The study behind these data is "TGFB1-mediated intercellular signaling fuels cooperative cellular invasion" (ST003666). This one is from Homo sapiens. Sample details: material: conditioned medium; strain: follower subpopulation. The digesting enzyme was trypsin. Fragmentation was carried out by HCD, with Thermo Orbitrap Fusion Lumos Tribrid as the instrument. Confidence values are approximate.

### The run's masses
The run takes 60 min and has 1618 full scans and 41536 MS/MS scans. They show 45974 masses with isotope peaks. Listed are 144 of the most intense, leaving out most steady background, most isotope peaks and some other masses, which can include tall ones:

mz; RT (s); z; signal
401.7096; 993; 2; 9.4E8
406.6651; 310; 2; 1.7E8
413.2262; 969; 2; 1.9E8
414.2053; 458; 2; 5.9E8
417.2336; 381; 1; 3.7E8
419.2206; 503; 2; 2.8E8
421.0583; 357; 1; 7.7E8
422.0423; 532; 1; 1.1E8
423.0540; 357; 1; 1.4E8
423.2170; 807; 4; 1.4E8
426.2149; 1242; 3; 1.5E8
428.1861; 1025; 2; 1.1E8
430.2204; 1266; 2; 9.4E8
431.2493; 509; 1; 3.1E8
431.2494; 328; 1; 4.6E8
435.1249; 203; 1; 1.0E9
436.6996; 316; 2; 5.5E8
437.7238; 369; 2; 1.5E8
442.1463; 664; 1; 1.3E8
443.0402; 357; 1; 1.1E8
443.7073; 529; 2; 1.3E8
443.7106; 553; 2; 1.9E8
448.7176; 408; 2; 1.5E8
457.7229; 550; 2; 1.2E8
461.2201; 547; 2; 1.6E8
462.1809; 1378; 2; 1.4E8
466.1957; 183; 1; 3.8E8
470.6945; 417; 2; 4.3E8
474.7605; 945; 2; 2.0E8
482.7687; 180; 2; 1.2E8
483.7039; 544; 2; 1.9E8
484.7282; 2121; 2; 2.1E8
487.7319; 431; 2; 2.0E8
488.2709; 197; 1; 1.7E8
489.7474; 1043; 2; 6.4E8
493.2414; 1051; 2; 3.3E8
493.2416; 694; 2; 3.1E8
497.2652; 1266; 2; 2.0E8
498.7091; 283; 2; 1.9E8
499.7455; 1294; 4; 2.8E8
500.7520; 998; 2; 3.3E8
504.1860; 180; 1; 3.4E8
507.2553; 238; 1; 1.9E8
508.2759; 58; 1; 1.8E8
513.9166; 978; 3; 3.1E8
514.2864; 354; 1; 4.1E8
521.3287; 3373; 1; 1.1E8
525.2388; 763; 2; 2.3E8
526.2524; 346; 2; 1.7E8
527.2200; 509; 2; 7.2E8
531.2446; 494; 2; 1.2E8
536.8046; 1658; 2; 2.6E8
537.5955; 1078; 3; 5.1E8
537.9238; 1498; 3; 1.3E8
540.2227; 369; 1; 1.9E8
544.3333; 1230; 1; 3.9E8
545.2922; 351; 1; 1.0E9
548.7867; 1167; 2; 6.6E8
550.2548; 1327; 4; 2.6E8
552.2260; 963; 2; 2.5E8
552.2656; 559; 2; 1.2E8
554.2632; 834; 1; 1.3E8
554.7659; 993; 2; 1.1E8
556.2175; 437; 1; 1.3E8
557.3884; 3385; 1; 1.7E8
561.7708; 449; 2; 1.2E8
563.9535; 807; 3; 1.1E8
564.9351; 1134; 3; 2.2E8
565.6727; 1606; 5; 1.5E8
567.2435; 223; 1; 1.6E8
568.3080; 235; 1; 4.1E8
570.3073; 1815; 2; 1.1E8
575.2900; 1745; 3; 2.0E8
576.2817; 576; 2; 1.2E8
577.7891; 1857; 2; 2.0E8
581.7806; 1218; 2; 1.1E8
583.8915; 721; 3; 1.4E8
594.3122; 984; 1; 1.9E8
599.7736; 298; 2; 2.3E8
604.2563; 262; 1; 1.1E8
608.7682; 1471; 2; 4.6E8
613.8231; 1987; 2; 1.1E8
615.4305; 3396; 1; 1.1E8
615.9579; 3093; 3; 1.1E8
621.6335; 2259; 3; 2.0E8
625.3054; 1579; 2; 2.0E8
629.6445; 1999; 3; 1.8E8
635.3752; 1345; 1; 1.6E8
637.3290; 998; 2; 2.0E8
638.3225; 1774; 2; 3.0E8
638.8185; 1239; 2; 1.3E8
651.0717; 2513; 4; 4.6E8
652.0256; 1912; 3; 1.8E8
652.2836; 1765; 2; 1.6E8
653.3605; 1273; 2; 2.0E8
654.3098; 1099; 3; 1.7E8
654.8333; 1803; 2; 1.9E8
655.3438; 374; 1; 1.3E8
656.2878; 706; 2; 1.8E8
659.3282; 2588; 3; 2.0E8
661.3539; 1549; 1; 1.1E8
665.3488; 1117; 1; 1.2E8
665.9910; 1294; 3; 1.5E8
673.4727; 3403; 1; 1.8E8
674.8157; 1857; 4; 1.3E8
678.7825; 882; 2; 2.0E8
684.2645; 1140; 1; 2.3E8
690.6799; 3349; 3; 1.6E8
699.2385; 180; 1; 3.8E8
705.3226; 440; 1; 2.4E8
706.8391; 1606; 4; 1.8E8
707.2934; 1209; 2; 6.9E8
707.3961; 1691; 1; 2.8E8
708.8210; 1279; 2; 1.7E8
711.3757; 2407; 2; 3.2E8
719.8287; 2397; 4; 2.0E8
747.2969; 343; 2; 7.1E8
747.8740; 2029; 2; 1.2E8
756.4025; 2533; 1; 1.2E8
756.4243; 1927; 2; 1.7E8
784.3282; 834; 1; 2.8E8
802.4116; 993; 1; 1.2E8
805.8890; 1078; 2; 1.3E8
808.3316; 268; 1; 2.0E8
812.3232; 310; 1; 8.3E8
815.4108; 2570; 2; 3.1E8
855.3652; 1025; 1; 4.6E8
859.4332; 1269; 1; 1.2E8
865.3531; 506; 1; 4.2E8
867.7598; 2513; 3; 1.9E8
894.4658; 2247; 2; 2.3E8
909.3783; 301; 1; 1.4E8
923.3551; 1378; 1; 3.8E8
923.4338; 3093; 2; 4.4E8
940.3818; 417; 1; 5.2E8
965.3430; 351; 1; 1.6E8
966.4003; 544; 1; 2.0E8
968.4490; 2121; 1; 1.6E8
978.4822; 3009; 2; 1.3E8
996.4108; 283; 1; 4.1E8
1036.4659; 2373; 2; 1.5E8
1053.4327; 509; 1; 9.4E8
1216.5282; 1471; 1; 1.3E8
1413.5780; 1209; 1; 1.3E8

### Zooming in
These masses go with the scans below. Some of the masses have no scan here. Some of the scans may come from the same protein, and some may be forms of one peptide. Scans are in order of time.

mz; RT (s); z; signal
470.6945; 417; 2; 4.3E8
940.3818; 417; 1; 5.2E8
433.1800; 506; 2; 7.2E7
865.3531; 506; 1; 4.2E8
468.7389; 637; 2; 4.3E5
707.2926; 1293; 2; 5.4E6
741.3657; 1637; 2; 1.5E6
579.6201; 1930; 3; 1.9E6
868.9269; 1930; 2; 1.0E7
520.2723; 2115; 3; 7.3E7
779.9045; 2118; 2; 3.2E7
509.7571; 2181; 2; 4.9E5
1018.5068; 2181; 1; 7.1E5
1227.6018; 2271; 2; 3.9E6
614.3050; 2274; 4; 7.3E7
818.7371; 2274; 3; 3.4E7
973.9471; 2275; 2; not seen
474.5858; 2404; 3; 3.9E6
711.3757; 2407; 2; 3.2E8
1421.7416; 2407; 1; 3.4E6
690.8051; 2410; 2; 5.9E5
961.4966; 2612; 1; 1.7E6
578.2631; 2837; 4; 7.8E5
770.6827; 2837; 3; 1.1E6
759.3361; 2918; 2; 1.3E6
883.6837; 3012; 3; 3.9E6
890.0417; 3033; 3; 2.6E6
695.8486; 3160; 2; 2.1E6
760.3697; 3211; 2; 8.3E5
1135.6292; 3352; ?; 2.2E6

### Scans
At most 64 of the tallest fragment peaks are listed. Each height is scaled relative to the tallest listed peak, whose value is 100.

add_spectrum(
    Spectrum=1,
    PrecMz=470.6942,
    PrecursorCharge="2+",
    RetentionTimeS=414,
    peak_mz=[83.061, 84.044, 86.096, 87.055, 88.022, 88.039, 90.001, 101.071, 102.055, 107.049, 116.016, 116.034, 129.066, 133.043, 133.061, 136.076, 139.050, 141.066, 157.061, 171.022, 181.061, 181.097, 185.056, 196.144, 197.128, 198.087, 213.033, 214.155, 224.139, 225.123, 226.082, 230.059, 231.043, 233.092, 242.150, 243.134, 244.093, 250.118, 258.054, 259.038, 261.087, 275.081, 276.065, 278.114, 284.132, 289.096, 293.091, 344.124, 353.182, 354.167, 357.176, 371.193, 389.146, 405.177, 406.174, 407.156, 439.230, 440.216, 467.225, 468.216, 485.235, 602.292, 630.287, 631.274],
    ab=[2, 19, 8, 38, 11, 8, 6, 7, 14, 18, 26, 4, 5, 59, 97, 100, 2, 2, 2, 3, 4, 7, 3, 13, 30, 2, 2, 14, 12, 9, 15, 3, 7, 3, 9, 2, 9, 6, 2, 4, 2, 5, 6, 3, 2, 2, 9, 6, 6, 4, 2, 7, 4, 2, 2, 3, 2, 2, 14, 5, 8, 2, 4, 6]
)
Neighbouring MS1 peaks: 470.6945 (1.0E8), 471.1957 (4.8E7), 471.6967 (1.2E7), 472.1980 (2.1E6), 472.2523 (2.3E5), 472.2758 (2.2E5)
Possible peptides:
1. QLENYC(cam)N (near certain, 99%)
Source protein: Insulin (INS, P01308)
What each peak is:
- 136.08: immonium Y
- 133.06: y1
- 133.04: immonium C(cam)
- 87.06: immonium N
- 84.04: immonium E-H2O
- 226.08: internal-EN-H2O
- 214.16: a2
- 467.23: b4-H2O
- 102.06: immonium E
- 224.14: b2-H2O
- 244.09: internal-EN
- 293.09: y2
- 242.15: b2
- 225.12: b2-NH3
- 485.24: b4
- 86.10: immonium L/I
- 101.07: a1
- 371.19: b3
- 631.27: b5-NH3
- 250.12: internal-NY-CO
- 353.18: b3-H2O
- 276.07: y2-NH3
- 275.08: y2-H2O
- 389.15: internal-ENY-H2O
- 116.03: y1-NH3
- 630.29: b5-H2O
- 354.17: b3-NH3
- 278.11: internal-NY
- 407.16: internal-ENY
- 243.13: internal-LE
- 357.18: internal-LEN

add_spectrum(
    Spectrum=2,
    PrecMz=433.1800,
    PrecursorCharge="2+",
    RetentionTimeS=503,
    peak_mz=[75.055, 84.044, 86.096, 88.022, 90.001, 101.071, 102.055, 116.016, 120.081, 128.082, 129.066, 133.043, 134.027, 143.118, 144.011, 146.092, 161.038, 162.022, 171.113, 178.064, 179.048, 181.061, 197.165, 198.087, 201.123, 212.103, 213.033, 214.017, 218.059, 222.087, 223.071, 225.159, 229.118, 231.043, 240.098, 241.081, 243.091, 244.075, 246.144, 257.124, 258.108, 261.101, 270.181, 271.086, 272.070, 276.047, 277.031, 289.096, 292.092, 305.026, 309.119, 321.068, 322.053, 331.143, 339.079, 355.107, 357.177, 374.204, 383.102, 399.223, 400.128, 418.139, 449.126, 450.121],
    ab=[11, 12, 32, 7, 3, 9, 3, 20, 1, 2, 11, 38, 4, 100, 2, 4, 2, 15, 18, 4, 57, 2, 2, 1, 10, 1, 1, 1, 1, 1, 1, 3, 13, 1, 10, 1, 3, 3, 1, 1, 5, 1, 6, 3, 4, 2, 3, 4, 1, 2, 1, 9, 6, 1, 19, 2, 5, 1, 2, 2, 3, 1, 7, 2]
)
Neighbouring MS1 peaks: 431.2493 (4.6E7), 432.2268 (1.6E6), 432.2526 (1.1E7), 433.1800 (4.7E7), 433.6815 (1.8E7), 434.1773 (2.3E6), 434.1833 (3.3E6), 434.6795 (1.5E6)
Possible peptides:
1. GIVEQC(cam)C(cam) (very likely, 95%)
Source protein: Insulin (INS, P01308)
What each peak is:
- 143.12: a2
- 179.05: y1
- 133.04: immonium C(cam)
- 86.10: immonium L/I
- 339.08: y2
- 171.11: b2
- 229.12: internal-VE
- 84.04: immonium E-H2O
- 240.10: internal-EQ-H2O
- 201.12: internal-VE-CO
- 101.07: immonium Q
- 321.07: y2-H2O
- 449.13: y3-H2O
- 270.18: b3
- 357.18: internal-VEQ
- 258.11: internal-EQ
- 289.10: internal-QC(cam)
- 102.06: immonium E
- 400.13: internal-EQC(cam)-H2O
- 161.04: y1-H2O
- 399.22: b4
- 261.10: internal-QC(cam)-CO
- 418.14: internal-EQC(cam)

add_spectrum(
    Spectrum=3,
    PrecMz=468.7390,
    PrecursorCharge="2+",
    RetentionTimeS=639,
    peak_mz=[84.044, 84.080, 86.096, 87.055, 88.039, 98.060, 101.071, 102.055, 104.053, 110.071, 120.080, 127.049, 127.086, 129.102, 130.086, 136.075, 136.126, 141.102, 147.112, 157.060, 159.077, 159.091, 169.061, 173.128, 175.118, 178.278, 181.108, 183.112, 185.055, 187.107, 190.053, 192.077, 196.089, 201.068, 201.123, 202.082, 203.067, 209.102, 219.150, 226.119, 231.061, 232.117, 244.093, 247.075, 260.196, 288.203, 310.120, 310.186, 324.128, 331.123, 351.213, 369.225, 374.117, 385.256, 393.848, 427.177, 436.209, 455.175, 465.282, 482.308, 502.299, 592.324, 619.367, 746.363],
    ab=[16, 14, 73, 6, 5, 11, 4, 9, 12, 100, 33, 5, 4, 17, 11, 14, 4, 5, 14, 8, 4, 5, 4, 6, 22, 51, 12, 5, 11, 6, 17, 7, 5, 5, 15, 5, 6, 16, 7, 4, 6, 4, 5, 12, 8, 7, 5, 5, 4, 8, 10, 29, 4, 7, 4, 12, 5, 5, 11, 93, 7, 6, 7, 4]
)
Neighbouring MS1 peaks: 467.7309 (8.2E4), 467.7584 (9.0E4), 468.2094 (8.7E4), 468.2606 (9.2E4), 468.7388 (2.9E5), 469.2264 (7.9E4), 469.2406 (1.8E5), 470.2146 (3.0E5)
Possible peptides:
1. MDAHPPRL (near certain, 98%)
Source protein: Gelsolin (GSN, P06396)
What each peak is:
- 110.07: immonium H
- 482.31: y4
- 86.10: immonium L/I
- 104.05: immonium M
- 427.18: a4
- 247.08: b2
- 465.28: y4-NH3
- 351.21: internal-PPR
- 385.26: y3
- 288.20: y2
- 619.37: y5
- 310.19: y5²⁺
- 455.18: b4
- 88.04: immonium D
- 324.13: internal-DAH

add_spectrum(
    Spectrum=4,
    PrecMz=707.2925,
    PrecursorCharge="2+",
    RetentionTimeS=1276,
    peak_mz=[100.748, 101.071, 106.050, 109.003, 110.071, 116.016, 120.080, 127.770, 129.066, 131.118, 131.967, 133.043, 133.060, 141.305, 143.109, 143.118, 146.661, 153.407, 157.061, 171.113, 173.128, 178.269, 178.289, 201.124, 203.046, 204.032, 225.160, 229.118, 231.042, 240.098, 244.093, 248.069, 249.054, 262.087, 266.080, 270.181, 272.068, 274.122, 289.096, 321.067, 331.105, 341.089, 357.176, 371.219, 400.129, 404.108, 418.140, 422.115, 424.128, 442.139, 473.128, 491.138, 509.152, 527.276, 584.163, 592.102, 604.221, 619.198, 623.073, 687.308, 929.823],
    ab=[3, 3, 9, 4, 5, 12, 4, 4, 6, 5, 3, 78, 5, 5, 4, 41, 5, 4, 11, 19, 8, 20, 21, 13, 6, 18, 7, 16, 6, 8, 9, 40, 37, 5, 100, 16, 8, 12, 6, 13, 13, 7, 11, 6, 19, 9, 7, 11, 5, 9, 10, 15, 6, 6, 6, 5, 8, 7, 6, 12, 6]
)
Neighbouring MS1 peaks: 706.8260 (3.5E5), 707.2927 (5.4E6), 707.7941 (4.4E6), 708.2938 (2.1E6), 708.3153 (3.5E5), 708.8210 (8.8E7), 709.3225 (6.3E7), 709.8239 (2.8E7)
Possible peptides:
1. GIVEQC(cam)C(cam)TSIC(cam)S (near certain, 99%)
Source protein: Insulin (INS, P01308)
What each peak is:
- 266.08: y2
- 133.04: immonium C(cam)
- 143.12: a2
- 248.07: y2-H2O
- 400.13: internal-EQC(cam)-H2O
- 171.11: b2
- 270.18: b3
- 687.31: b6
- 422.12: internal-C(cam)C(cam)T
- 357.18: internal-VEQ
- 404.11: internal-C(cam)C(cam)T-H2O
- 106.05: y1
- 418.14: internal-EQC(cam)
- 527.28: b5
- 101.07: immonium Q

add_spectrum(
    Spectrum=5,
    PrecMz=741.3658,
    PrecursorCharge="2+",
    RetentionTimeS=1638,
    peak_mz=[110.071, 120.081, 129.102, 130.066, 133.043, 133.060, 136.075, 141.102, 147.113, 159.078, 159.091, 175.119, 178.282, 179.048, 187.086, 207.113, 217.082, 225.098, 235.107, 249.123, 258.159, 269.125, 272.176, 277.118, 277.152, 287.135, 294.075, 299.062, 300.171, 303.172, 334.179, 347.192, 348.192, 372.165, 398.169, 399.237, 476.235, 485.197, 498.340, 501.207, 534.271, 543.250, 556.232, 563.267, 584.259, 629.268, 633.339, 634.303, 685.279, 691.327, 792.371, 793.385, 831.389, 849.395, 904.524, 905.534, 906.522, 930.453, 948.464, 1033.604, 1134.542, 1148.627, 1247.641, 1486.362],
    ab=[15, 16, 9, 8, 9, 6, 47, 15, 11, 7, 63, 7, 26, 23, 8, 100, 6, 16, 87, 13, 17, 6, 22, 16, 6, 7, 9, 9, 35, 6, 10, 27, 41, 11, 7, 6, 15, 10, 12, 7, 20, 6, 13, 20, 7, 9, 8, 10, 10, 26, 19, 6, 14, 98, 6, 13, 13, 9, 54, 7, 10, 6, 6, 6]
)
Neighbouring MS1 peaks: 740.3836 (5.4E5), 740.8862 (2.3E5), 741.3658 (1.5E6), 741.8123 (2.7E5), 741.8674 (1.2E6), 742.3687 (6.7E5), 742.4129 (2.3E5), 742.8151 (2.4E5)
Possible peptides:
1. AYLWVGTGASEAEK (near certain, 99%)
Source protein: Gelsolin (GSN, P06396)
What each peak is:
- 207.11: a2
- 849.40: y9
- 235.11: b2
- 159.09: immonium W
- 948.46: y10
- 136.08: immonium Y
- 348.19: b3
- 300.17: internal-LW
- 347.19: y3
- 691.33: y7
- 272.18: internal-LW-CO
- 563.27: y5
- 534.27: b4
- 792.37: y8
- 476.24: y4
- 831.39: y9-H2O
- 147.11: y1
- 634.30: y6
- 1134.54: y11
- 930.45: y10-H2O
- 129.10: y1-H2O
- 633.34: b5
- 159.08: internal-GT
- 287.14: internal-GTGA
- 399.24: internal-LWV
- 217.08: internal-SE

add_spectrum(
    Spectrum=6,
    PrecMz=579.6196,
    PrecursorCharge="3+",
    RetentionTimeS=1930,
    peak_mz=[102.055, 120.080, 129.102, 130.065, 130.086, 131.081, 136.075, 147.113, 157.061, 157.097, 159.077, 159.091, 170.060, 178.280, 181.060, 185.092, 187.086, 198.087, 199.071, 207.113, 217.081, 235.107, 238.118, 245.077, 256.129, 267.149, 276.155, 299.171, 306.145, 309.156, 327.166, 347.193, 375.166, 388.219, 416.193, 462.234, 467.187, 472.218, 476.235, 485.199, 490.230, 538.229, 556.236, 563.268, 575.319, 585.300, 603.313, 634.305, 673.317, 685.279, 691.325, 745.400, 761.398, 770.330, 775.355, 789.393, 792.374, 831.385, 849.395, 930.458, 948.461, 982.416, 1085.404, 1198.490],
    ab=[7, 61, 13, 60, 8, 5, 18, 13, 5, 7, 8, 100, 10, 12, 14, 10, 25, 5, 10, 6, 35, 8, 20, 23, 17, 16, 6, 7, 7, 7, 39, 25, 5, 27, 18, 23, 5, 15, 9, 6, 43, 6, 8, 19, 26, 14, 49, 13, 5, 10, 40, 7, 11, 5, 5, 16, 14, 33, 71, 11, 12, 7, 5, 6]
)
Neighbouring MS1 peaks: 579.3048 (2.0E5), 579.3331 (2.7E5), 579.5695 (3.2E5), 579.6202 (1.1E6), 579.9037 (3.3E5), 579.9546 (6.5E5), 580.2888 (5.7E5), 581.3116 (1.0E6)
Against scan 5, this peptide measures about 255.12 Da heavier. Recurring here: that scan's y3, y4, y5, y6, y7, y8, y9 and y10. Moved by the same mass: scan 5's b2 to 490.23 (b5 here), b3 to 603.31 (b6 here), b4 to 789.39 (b7 here).
Possible peptides:
1. PSAAYLWVGTGASEAEK (near certain, 99%)
Source protein: Gelsolin (GSN, P06396)
What each peak is:
- 159.09: immonium W
- 849.40: y9
- 603.31: b6
- 490.23: b5
- 691.33: y7
- 327.17: b4
- 217.08: internal-SE
- 831.39: y9-H2O
- 575.32: a6
- 347.19: y3
- 462.23: a5
- 238.12: b3-H2O
- 563.27: y5
- 416.19: y9-H2O²⁺
- 136.08: immonium Y
- 256.13: b3
- 789.39: b7
- 472.22: b5-H2O
- 792.37: y8
- 585.30: b6-H2O
- 129.10: y1-H2O
- 634.31: y6
- 147.11: y1
- 948.46: y10
- 930.46: y10-H2O
- 761.40: a7
- 199.07: internal-SE-H2O
- 185.09: b2
- 476.24: y4
- 130.09: y1-NH3
- 159.08: internal-SA
- 235.11: internal-AY
- 306.15: internal-AAY
- 309.16: b4-H2O
- 102.06: immonium E
- 157.10: a2
- 299.17: a4
- 207.11: internal-AY-CO
- 276.16: y2
- 131.08: internal-SA-CO
- 673.32: y7-H2O

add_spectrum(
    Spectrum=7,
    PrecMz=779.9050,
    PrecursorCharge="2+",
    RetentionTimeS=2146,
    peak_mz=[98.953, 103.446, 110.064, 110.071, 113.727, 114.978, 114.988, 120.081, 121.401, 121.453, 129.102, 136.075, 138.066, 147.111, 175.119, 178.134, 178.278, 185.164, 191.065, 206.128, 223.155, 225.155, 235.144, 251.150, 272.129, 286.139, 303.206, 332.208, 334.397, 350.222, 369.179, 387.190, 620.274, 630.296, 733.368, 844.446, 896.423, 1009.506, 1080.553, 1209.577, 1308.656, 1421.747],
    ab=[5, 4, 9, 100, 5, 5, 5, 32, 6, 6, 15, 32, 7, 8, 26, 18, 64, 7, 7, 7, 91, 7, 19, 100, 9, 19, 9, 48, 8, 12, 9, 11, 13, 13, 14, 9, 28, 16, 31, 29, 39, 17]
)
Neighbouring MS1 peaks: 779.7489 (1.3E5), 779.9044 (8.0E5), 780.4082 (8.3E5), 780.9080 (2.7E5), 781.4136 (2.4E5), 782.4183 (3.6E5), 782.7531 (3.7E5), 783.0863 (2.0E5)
Possible peptides:
1. HLVEALYLVC(cam)GER (near certain, 99%)
Source protein: Insulin (INS, P01308) (or a close relative)
What each peak is:
- 110.07: immonium H
- 251.15: b2
- 223.16: a2
- 332.21: b3-H2O
- 1308.66: y11
- 136.08: immonium Y
- 1080.55: y9
- 1209.58: y10
- 896.42: y7
- 175.12: y1
- 1421.75: y12
- 1009.51: y8
- 733.37: y6
- 620.27: y5
- 350.22: b3

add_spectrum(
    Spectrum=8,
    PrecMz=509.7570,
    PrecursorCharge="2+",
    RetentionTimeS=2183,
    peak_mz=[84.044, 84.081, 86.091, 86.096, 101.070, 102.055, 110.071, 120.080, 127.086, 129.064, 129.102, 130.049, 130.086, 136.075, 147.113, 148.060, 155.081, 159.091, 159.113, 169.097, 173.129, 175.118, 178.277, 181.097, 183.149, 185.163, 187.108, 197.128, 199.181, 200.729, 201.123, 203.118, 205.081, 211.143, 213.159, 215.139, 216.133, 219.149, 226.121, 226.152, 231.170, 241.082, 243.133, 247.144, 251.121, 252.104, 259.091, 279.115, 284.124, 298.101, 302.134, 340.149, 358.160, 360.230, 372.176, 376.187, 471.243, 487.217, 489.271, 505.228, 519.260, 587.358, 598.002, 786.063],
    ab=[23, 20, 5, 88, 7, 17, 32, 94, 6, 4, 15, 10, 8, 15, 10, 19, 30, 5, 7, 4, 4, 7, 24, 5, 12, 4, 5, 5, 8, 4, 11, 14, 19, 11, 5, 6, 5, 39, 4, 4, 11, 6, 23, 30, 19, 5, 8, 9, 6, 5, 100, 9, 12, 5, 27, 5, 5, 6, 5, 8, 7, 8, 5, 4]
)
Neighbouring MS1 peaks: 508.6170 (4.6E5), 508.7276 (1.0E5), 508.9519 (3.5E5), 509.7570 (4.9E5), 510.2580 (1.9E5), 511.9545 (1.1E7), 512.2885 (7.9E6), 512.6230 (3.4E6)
Possible peptides:
1. FVIEEVPGE (near certain, 99%)
Source protein: Gelsolin (GSN, P06396)
What each peak is:
- 302.13: y3
- 120.08: immonium F
- 86.10: immonium L/I
- 219.15: a2
- 247.14: b2
- 155.08: internal-PG
- 372.18: internal-IEE
- 243.13: internal-IE
- 84.04: immonium E-H2O
- 205.08: y2
- 148.06: y1
- 102.06: immonium E
- 358.16: internal-EEV
- 130.05: y1-H2O
- 340.15: internal-EEV-H2O
- 259.09: internal-EE
- 284.12: y3-H2O
- 127.09: internal-PG-CO
- 241.08: internal-EE-H2O
- 215.14: internal-IE-CO
- 197.13: internal-VP
- 489.27: b4
- 213.16: internal-VI
- 360.23: b3
- 471.24: internal-VIEE
- 185.16: internal-VI-CO

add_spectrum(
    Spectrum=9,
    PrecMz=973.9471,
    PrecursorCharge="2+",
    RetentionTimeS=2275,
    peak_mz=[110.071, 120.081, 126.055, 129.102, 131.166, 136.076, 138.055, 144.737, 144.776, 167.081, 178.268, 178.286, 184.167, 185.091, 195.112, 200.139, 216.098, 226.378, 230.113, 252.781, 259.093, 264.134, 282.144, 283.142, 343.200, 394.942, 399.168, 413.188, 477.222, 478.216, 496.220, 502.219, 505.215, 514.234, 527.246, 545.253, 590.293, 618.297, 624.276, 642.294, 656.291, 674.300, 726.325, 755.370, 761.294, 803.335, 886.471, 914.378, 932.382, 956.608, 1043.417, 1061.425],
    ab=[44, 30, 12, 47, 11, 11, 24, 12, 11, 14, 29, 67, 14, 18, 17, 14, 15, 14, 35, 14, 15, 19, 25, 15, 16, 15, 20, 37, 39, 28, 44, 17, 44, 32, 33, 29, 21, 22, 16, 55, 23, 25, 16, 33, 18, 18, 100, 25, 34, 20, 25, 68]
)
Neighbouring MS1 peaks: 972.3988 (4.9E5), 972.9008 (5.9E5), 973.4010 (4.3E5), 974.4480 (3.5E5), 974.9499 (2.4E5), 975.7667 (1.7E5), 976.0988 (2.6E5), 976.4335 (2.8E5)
Possible peptides:
1. ETAKDEEEEPPSMTQLL (very likely, 90%)
Source protein: Disintegrin and metalloproteinase domain-containing protein 9 (ADAM9, Q13443)
What each peak is:
- 886.47: y8
- 1061.43: b9
- 642.29: internal-PPSMTQ
- 413.19: internal-PPSM
- 932.38: b8
- 527.25: b5-H2O
- 514.23: internal-PPSMT
- 545.25: b5
- 1043.42: b9-H2O
- 282.14: internal-PPS
- 674.30: b6
- 914.38: b8-H2O
- 656.29: b6-H2O
- 264.13: internal-PPS-H2O
- 803.34: b7

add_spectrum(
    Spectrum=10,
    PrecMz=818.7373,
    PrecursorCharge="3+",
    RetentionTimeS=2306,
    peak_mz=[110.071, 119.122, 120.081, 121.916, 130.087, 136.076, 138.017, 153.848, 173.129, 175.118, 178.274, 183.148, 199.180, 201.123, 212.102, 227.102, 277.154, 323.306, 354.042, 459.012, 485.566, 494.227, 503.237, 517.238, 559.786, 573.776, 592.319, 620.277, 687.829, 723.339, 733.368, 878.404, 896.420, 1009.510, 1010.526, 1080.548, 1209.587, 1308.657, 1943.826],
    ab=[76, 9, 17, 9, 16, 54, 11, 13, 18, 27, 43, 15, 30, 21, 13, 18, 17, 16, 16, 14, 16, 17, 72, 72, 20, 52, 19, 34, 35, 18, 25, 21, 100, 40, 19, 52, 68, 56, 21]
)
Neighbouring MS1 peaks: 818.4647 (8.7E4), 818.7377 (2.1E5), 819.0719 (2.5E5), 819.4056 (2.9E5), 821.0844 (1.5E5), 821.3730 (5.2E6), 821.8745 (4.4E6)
Relative to scan 7, the neutral mass is about 895.39 Da heavier. Shared peaks include that scan's y1, y5, y6, y8, y9, y10 and y11.
Possible peptides:
1. VNQHLC(cam)GSHLVEALYLVC(cam)GER (near certain, 99%)
Source protein: Insulin (INS, P01308) (or a close relative)
What each peak is:
- 110.07: immonium H
- 517.24: b9²⁺
- 1209.59: y10
- 1308.66: y11
- 136.08: immonium Y
- 573.78: b10²⁺
- 1080.55: y9
- 1009.51: y8
- 687.83: b12²⁺
- 620.28: y5
- 175.12: y1
- 733.37: y6
- 878.40: b8-H2O
- 592.32: b5
- 723.34: b13²⁺
- 277.15: internal-LY

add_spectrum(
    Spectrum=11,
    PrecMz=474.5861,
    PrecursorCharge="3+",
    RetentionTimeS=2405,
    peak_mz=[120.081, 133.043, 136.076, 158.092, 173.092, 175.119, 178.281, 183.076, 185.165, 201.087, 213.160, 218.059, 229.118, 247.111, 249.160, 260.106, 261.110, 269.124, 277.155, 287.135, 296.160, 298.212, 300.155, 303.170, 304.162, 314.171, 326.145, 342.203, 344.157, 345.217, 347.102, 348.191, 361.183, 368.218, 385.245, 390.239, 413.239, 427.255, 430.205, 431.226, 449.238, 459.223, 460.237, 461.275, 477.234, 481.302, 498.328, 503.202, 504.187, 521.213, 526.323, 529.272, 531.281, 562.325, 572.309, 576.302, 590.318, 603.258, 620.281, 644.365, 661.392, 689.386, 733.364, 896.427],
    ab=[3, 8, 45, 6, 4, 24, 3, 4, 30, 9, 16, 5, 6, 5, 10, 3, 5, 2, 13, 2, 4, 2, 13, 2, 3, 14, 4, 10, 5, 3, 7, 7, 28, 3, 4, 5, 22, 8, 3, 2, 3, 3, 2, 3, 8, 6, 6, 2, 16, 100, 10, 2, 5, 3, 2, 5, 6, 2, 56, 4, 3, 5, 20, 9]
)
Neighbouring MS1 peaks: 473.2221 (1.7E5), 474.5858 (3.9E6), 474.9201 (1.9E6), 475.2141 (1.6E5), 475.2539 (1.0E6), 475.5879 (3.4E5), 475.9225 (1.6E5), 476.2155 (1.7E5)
Compared with scan 7, this peptide measures about 137.06 Da lighter. Shared peaks include that scan's y1, y5, y6 and y7. Shifted by that mass: scan 7's b3 to 213.16 (b2 here).
Possible peptides:
1. LVEALYLVC(cam)GER (near certain, 99%)
Source protein: Insulin (INS, P01308) (or a close relative)
What each peak is:
- 521.21: y4
- 620.28: y5
- 136.08: immonium Y
- 185.17: a2
- 361.18: y3
- 175.12: y1
- 413.24: b4
- 733.36: y6
- 213.16: b2
- 504.19: y4-NH3
- 314.17: internal-EAL
- 277.16: internal-LY
- 300.16: internal-VEA
- 342.20: b3
- 526.32: b5
- 249.16: internal-LY-CO
- 201.09: internal-EA
- 896.43: y7
- 133.04: immonium C(cam)
- 477.23: internal-EALY
- 348.19: internal-ALY
- 347.10: internal-C(cam)GE
- 229.12: internal-VE
- 498.33: a5
- 158.09: y1-NH3
- 344.16: y3-NH3
- 689.39: b6
- 218.06: internal-C(cam)G
- 261.11: y4²⁺
- 390.24: internal-LYL
- 183.08: internal-EA-H2O
- 385.25: a4
- 173.09: internal-EA-CO
- 296.16: internal-EAL-H2O
- 304.16: y2
- 461.28: internal-ALYL
- 661.39: a6
- 260.11: internal-VC(cam)
- 503.20: y4-H2O
- 287.14: y2-NH3
- 603.26: y5-NH3

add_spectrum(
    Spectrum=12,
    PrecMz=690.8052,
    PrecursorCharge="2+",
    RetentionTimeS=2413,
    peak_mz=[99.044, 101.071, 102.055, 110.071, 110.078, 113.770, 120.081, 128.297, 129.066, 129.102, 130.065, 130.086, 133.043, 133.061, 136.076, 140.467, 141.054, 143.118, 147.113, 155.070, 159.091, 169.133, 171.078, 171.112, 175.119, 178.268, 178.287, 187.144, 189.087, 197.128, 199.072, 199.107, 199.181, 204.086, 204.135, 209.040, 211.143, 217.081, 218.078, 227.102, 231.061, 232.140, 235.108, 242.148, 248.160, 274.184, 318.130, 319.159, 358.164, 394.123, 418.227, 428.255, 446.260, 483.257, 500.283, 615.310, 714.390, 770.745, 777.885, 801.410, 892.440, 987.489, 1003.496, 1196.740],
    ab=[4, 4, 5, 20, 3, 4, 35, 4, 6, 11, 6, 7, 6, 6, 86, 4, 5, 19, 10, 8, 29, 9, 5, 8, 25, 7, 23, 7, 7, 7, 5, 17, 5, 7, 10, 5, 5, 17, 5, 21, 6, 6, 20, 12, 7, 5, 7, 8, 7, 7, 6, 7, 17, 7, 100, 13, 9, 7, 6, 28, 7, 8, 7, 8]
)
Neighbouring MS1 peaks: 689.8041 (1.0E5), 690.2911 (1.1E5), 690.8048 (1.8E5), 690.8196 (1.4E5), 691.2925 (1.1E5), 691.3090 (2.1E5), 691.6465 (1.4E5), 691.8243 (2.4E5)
Possible peptides:
1. DDYWSVDPLDR (near certain, 99%)
Source protein: Gelsolin (GSN, P06396)
What each peak is:
- 500.28: y4
- 136.08: immonium Y
- 159.09: immonium W
- 801.41: y7
- 175.12: y1
- 615.31: y5
- 987.49: y8
- 394.12: b3
- 483.26: y4-NH3
- 231.06: b2
- 211.14: internal-PL

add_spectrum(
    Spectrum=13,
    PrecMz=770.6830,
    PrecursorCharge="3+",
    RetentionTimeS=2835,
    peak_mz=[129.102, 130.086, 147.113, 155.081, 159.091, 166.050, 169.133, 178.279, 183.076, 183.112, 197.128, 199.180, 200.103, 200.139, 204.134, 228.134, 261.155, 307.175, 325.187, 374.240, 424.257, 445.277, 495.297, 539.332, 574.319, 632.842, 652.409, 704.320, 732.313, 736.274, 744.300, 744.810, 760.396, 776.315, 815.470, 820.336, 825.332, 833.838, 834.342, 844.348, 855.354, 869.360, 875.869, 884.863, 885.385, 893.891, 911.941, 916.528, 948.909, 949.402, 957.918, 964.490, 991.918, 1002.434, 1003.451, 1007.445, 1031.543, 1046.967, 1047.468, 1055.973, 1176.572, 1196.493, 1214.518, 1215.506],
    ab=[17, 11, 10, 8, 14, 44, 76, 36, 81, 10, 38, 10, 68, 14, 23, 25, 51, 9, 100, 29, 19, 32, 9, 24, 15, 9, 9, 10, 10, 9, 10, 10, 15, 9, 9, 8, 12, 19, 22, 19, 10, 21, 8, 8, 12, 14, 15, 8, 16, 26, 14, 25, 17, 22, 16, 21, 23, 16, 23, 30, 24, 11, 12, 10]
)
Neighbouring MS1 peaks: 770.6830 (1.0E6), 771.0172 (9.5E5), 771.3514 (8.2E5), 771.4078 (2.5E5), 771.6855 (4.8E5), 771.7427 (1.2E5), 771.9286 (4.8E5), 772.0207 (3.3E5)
Possible peptides:
1. AQPVQVAEGSEPDGFWEALGGK and a calcium ion in place of two protons (+37.947 Da), position not fixed by the fragments (very likely, 90%)
Source protein: Gelsolin (GSN, P06396)
What each peak is:
- 325.19: internal-QPV
- 183.08: b2-NH3
- 169.13: internal-PV-CO
- 200.10: b2
- 261.16: y3
- 197.13: internal-PV
- 445.28: y5
- 1055.97: y20²⁺
- 374.24: y4
- 949.40: y18-NH3²⁺
- 964.49: y9
- 228.13: internal-VQ
- 1047.47: y20-NH3²⁺
- 204.13: y2
- 1007.45: y19²⁺
- 844.35: y16²⁺
- 424.26: internal-PVQV
- 129.10: y1-H2O
- 948.91: y18-H2O²⁺
- 1046.97: y20-H2O²⁺
- 574.32: y6
- 760.40: y7
- 957.92: y18²⁺
- 200.14: internal-VQ-CO
- 893.89: y17²⁺
- 159.09: immonium W
- 1214.52: y11
- 1196.49: y11-H2O
- 130.09: y1-NH3
- 704.32: y20³⁺
- 744.30: y14²⁺
- 147.11: y1

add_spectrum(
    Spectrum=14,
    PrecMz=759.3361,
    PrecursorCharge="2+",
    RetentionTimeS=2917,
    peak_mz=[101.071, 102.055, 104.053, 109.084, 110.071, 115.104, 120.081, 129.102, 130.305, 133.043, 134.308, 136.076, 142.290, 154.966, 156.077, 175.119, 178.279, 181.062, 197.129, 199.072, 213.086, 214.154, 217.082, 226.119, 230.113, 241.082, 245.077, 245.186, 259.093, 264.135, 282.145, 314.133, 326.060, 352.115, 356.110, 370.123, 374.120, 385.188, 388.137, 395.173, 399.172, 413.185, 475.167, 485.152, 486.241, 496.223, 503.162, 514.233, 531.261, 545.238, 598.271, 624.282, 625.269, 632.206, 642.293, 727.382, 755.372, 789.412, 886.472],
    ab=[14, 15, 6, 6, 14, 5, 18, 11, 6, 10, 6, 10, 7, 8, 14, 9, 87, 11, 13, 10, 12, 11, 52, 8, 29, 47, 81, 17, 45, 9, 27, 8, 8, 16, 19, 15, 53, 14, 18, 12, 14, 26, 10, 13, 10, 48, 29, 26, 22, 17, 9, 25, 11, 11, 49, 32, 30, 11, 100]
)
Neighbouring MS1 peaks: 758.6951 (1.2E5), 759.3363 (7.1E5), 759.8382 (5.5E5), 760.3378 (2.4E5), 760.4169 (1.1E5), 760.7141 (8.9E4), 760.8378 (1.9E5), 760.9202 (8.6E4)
Relative to scan 9, the neutral mass is about 429.22 Da lighter. Shared peaks include that scan's y8. Moved by the same mass: scan 9's b6 to 245.08 (b2 here), b7 to 374.12 (b3 here), b8 to 503.16 (b4 here), b9 to 632.21 (b5 here).
Possible peptides:
1. DEEEEPPSMTQLL (near certain, 99%)
Source protein: Disintegrin and metalloproteinase domain-containing protein 9 (ADAM9, Q13443)
What each peak is:
- 886.47: y8
- 245.08: b2
- 374.12: b3
- 217.08: a2
- 642.29: internal-PPSMTQ
- 503.16: b4
- 282.15: internal-PPS
- 413.19: internal-PPSM
- 514.23: internal-PPSMT
- 356.11: b3-H2O
- 388.14: internal-EEE
- 245.19: y2
- 545.24: internal-PSMTQ
- 102.06: immonium E
- 370.12: internal-EEE-H2O
- 101.07: immonium Q
- 485.15: b4-H2O
- 632.21: b5
- 789.41: y7
- 475.17: a4
- 264.14: internal-PPS-H2O
- 104.05: immonium M

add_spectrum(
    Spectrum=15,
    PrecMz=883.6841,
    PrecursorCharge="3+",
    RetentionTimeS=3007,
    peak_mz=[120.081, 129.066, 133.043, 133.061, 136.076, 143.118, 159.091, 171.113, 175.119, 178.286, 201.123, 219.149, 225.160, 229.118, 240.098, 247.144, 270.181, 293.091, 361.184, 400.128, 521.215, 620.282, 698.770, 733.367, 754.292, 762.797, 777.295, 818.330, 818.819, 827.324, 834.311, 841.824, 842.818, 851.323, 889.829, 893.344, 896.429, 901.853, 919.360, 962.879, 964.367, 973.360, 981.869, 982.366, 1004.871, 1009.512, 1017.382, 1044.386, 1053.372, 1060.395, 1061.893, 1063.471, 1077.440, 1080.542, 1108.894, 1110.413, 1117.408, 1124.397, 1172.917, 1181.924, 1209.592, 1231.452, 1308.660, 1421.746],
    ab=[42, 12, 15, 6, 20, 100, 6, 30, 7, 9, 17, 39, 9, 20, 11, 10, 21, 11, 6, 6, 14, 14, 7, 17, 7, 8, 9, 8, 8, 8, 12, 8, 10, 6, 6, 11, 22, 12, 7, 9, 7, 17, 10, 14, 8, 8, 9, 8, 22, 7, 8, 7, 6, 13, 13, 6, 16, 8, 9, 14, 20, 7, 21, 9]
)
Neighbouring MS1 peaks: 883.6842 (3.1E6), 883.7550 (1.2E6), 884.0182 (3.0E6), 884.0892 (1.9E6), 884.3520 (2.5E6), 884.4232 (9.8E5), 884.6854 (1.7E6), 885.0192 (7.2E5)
Possible peptides: no peptide assigned

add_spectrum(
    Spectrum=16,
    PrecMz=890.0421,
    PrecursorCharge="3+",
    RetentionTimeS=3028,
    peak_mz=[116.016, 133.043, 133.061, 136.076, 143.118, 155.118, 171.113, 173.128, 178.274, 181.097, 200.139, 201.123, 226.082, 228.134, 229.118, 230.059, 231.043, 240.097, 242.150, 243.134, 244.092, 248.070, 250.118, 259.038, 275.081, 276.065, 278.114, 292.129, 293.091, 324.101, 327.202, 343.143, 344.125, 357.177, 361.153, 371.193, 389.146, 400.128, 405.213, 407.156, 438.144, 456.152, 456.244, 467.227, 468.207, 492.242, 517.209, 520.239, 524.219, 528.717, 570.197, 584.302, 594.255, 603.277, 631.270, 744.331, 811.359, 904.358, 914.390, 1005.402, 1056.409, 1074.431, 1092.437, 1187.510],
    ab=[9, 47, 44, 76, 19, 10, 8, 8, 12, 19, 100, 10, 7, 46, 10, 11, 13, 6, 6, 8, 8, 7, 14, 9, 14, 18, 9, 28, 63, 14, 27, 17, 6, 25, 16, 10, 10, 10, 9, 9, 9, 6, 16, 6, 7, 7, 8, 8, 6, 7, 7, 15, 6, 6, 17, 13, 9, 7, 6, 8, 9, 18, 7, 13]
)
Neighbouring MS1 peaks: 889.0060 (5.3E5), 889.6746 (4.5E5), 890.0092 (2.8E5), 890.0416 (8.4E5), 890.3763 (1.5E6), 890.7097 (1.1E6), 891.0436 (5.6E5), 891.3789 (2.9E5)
Possible peptides:
1. (cam)-GIVEQC(cam)C(cam)TSIC(cam)SLYQLENYC(cam)N (likely, 75%)
Source protein: Insulin (INS, P01308), if the peptide is right
What each peak is:
- 200.14: a2
- 136.08: immonium Y
- 293.09: y2
- 133.04: immonium C(cam)
- 228.13: b2
- 133.06: y1
- 292.13: internal-YQ
- 327.20: b3
- 357.18: internal-VEQ
- 1074.43: b9-H2O
- 276.07: y2-NH3
- 343.14: internal-SIC(cam)-H2O
- 456.24: b4
- 361.15: internal-SIC(cam)
- 584.30: b5
- 275.08: y2-H2O
- 324.10: internal-YC(cam)
- 250.12: internal-NY-CO
- 744.33: b6
- 1187.51: b10-H2O
- 230.06: internal-C(cam)S-H2O
- 389.15: internal-ENY-H2O
- 201.12: internal-SI
- 229.12: internal-VE
- 371.19: internal-QLE
- 407.16: internal-ENY
- 438.14: y3-H2O
- 278.11: internal-NY
- 405.21: internal-LYQ
- 244.09: internal-EN
- 520.24: internal-LENY
- 173.13: internal-SI-CO
- 1005.40: b8
- 243.13: internal-LE
- 517.21: internal-VEQC(cam)
- 248.07: internal-C(cam)S
- 904.36: b7
- 1092.44: b9
- 570.20: y4
- 226.08: internal-EN-H2O
- 492.24: internal-SLYQ
- 456.15: y3
- 242.15: internal-QL
- 524.22: internal-C(cam)SLY

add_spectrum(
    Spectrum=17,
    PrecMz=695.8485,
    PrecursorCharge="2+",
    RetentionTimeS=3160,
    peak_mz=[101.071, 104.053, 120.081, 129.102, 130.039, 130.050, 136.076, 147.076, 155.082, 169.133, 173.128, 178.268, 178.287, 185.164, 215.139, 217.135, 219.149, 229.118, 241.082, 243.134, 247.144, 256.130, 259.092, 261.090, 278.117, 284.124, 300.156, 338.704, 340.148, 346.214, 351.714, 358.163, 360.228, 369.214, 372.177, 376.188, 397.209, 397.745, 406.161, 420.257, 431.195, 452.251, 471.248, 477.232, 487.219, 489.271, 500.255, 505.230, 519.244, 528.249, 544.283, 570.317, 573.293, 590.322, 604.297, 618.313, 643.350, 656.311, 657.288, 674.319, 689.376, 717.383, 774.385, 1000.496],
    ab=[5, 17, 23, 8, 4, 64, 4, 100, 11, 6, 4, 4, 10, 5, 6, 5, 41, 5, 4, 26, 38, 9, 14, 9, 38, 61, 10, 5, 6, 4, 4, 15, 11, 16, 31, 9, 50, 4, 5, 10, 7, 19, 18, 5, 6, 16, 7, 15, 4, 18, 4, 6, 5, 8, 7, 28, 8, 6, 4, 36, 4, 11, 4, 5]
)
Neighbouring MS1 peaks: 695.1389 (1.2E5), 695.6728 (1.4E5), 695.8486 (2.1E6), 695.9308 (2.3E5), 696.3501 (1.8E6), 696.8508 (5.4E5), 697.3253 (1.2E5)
Relative to scan 8, this peptide measures about 372.18 Da heavier. The peaks in common include that scan's b2, b3 and b4. Moved by the same mass: that scan's y3 to 674.32 (y6 here).
Possible peptides:
1. FVIEEVPGELMQ (near certain, 99%)
Source protein: Gelsolin (GSN, P06396)
What each peak is:
- 147.08: y1
- 130.05: y1-NH3
- 284.12: internal-PGE
- 397.21: internal-PGEL
- 219.15: a2
- 278.12: y2
- 247.14: b2
- 674.32: y6
- 372.18: internal-IEE
- 618.31: b5
- 243.13: internal-IE
- 120.08: immonium F
- 471.25: internal-VIEE
- 528.25: internal-PGELM
- 104.05: immonium M
- 489.27: b4
- 358.16: internal-EEV
- 259.09: internal-EE
- 360.23: b3
- 717.38: b6
- 155.08: internal-PG
- 300.16: internal-GEL
- 261.09: y2-NH3
- 590.32: a5
- 431.20: internal-GELM
- 656.31: y6-H2O
- 340.15: internal-EEV-H2O
- 215.14: internal-IE-CO
- 229.12: internal-EV
- 1000.50: b9
- 101.07: immonium Q
- 657.29: y6-NH3
- 241.08: internal-EE-H2O

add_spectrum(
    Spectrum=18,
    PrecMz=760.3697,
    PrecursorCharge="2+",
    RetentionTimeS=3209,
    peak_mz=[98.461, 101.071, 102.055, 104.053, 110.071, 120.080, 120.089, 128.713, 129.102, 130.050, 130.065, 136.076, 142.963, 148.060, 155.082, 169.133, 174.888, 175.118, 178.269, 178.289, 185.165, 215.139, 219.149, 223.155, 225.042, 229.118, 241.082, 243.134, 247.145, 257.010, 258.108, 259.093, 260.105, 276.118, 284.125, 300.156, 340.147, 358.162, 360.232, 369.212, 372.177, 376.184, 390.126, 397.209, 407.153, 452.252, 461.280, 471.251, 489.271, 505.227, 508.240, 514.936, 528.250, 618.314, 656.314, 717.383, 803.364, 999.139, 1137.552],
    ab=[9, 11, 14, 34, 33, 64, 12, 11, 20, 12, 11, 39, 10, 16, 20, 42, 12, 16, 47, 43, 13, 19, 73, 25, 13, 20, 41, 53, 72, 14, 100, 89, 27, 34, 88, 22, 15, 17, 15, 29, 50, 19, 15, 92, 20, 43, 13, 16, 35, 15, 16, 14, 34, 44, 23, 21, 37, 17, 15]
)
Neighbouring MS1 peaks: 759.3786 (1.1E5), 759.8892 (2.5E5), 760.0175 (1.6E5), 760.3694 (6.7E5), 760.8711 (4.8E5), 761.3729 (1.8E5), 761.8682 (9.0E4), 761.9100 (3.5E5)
Compared with scan 17, this peptide measures about 129.04 Da heavier. The peaks in common include that scan's b2, b3, b4, b5 and b6. Moved by the same mass: that scan's y1 to 276.12 (y2 here), y6 to 803.36 (y7 here).
Possible peptides:
1. FVIEEVPGELMQE (near certain, 99%)
Source protein: Gelsolin (GSN, P06396)
What each peak is:
- 258.11: y2-H2O
- 397.21: internal-PGEL
- 259.09: y2-NH3
- 284.13: internal-PGE
- 219.15: a2
- 247.15: b2
- 120.08: immonium F
- 372.18: internal-IEE
- 618.31: b5
- 803.36: y7
- 489.27: b4
- 276.12: y2
- 528.25: internal-PGELM
- 104.05: immonium M
- 300.16: internal-GEL
- 717.38: b6
- 358.16: internal-EEV
- 148.06: y1
- 360.23: b3
- 102.06: immonium E
- 130.05: y1-H2O
- 101.07: immonium Q

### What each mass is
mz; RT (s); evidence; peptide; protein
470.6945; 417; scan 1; QLENYC(cam)N; INS
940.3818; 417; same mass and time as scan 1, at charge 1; QLENYC(cam)N; INS
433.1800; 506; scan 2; GIVEQC(cam)C(cam); INS
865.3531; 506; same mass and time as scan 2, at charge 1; GIVEQC(cam)C(cam); INS
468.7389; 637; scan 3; MDAHPPRL; GSN
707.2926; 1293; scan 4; GIVEQC(cam)C(cam)TSIC(cam)S; INS
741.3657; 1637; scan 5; AYLWVGTGASEAEK; GSN
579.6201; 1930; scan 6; PSAAYLWVGTGASEAEK; GSN
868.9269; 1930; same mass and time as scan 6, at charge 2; PSAAYLWVGTGASEAEK; GSN
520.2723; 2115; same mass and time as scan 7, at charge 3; HLVEALYLVC(cam)GER; INS (or a close relative)
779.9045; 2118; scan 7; HLVEALYLVC(cam)GER; INS (or a close relative)
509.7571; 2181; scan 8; FVIEEVPGE; GSN
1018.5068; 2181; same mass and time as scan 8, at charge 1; FVIEEVPGE; GSN
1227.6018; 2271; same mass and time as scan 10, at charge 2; VNQHLC(cam)GSHLVEALYLVC(cam)GER; INS (or a close relative)
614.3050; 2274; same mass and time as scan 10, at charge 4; VNQHLC(cam)GSHLVEALYLVC(cam)GER; INS (or a close relative)
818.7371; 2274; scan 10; VNQHLC(cam)GSHLVEALYLVC(cam)GER; INS (or a close relative)
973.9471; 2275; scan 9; ETAKDEEEEPPSMTQLL; ADAM9
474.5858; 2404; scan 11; LVEALYLVC(cam)GER; INS (or a close relative)
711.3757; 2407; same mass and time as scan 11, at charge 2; LVEALYLVC(cam)GER; INS (or a close relative)
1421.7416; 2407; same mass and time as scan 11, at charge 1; LVEALYLVC(cam)GER; INS (or a close relative)
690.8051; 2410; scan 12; DDYWSVDPLDR; GSN
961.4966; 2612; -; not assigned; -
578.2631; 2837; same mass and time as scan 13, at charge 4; AQPVQVAEGSEPDGFWEALGGK and a calcium ion in place of two protons (+37.947 Da), position not fixed by the fragments; GSN
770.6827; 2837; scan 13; AQPVQVAEGSEPDGFWEALGGK with a calcium ion in place of two protons (+37.947 Da) (unlocalised); GSN
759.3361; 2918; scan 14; DEEEEPPSMTQLL; ADAM9
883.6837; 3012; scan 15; not assigned; -
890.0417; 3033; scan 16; (cam)-GIVEQC(cam)C(cam)TSIC(cam)SLYQLENYC(cam)N (uncertain); INS, if the peptide is right
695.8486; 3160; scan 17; FVIEEVPGELMQ; GSN
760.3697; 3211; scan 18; FVIEEVPGELMQE; GSN
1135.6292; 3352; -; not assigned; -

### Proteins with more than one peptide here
- Scans 1, 2, 4, 7, 10 and 11: 6 peptides of Insulin (INS, P01308). These scans cover residues 26-46, 90-101 and 104-110 of its 110 residues. 3 of the peptides could also come from a close relative. Scan 16 may belong here too.
- Scans 3, 5, 6, 8, 12, 13, 17 and 18: 8 peptides of Gelsolin (GSN, P06396). These scans cover residues 599-615, 627-648, 662-669, 679-691 and 765-775 of its 782 residues.
- Scans 9 and 14: 2 peptides of Disintegrin and metalloproteinase domain-containing protein 9 (ADAM9, Q13443). These scans cover residues 185-201 of its 819 residues.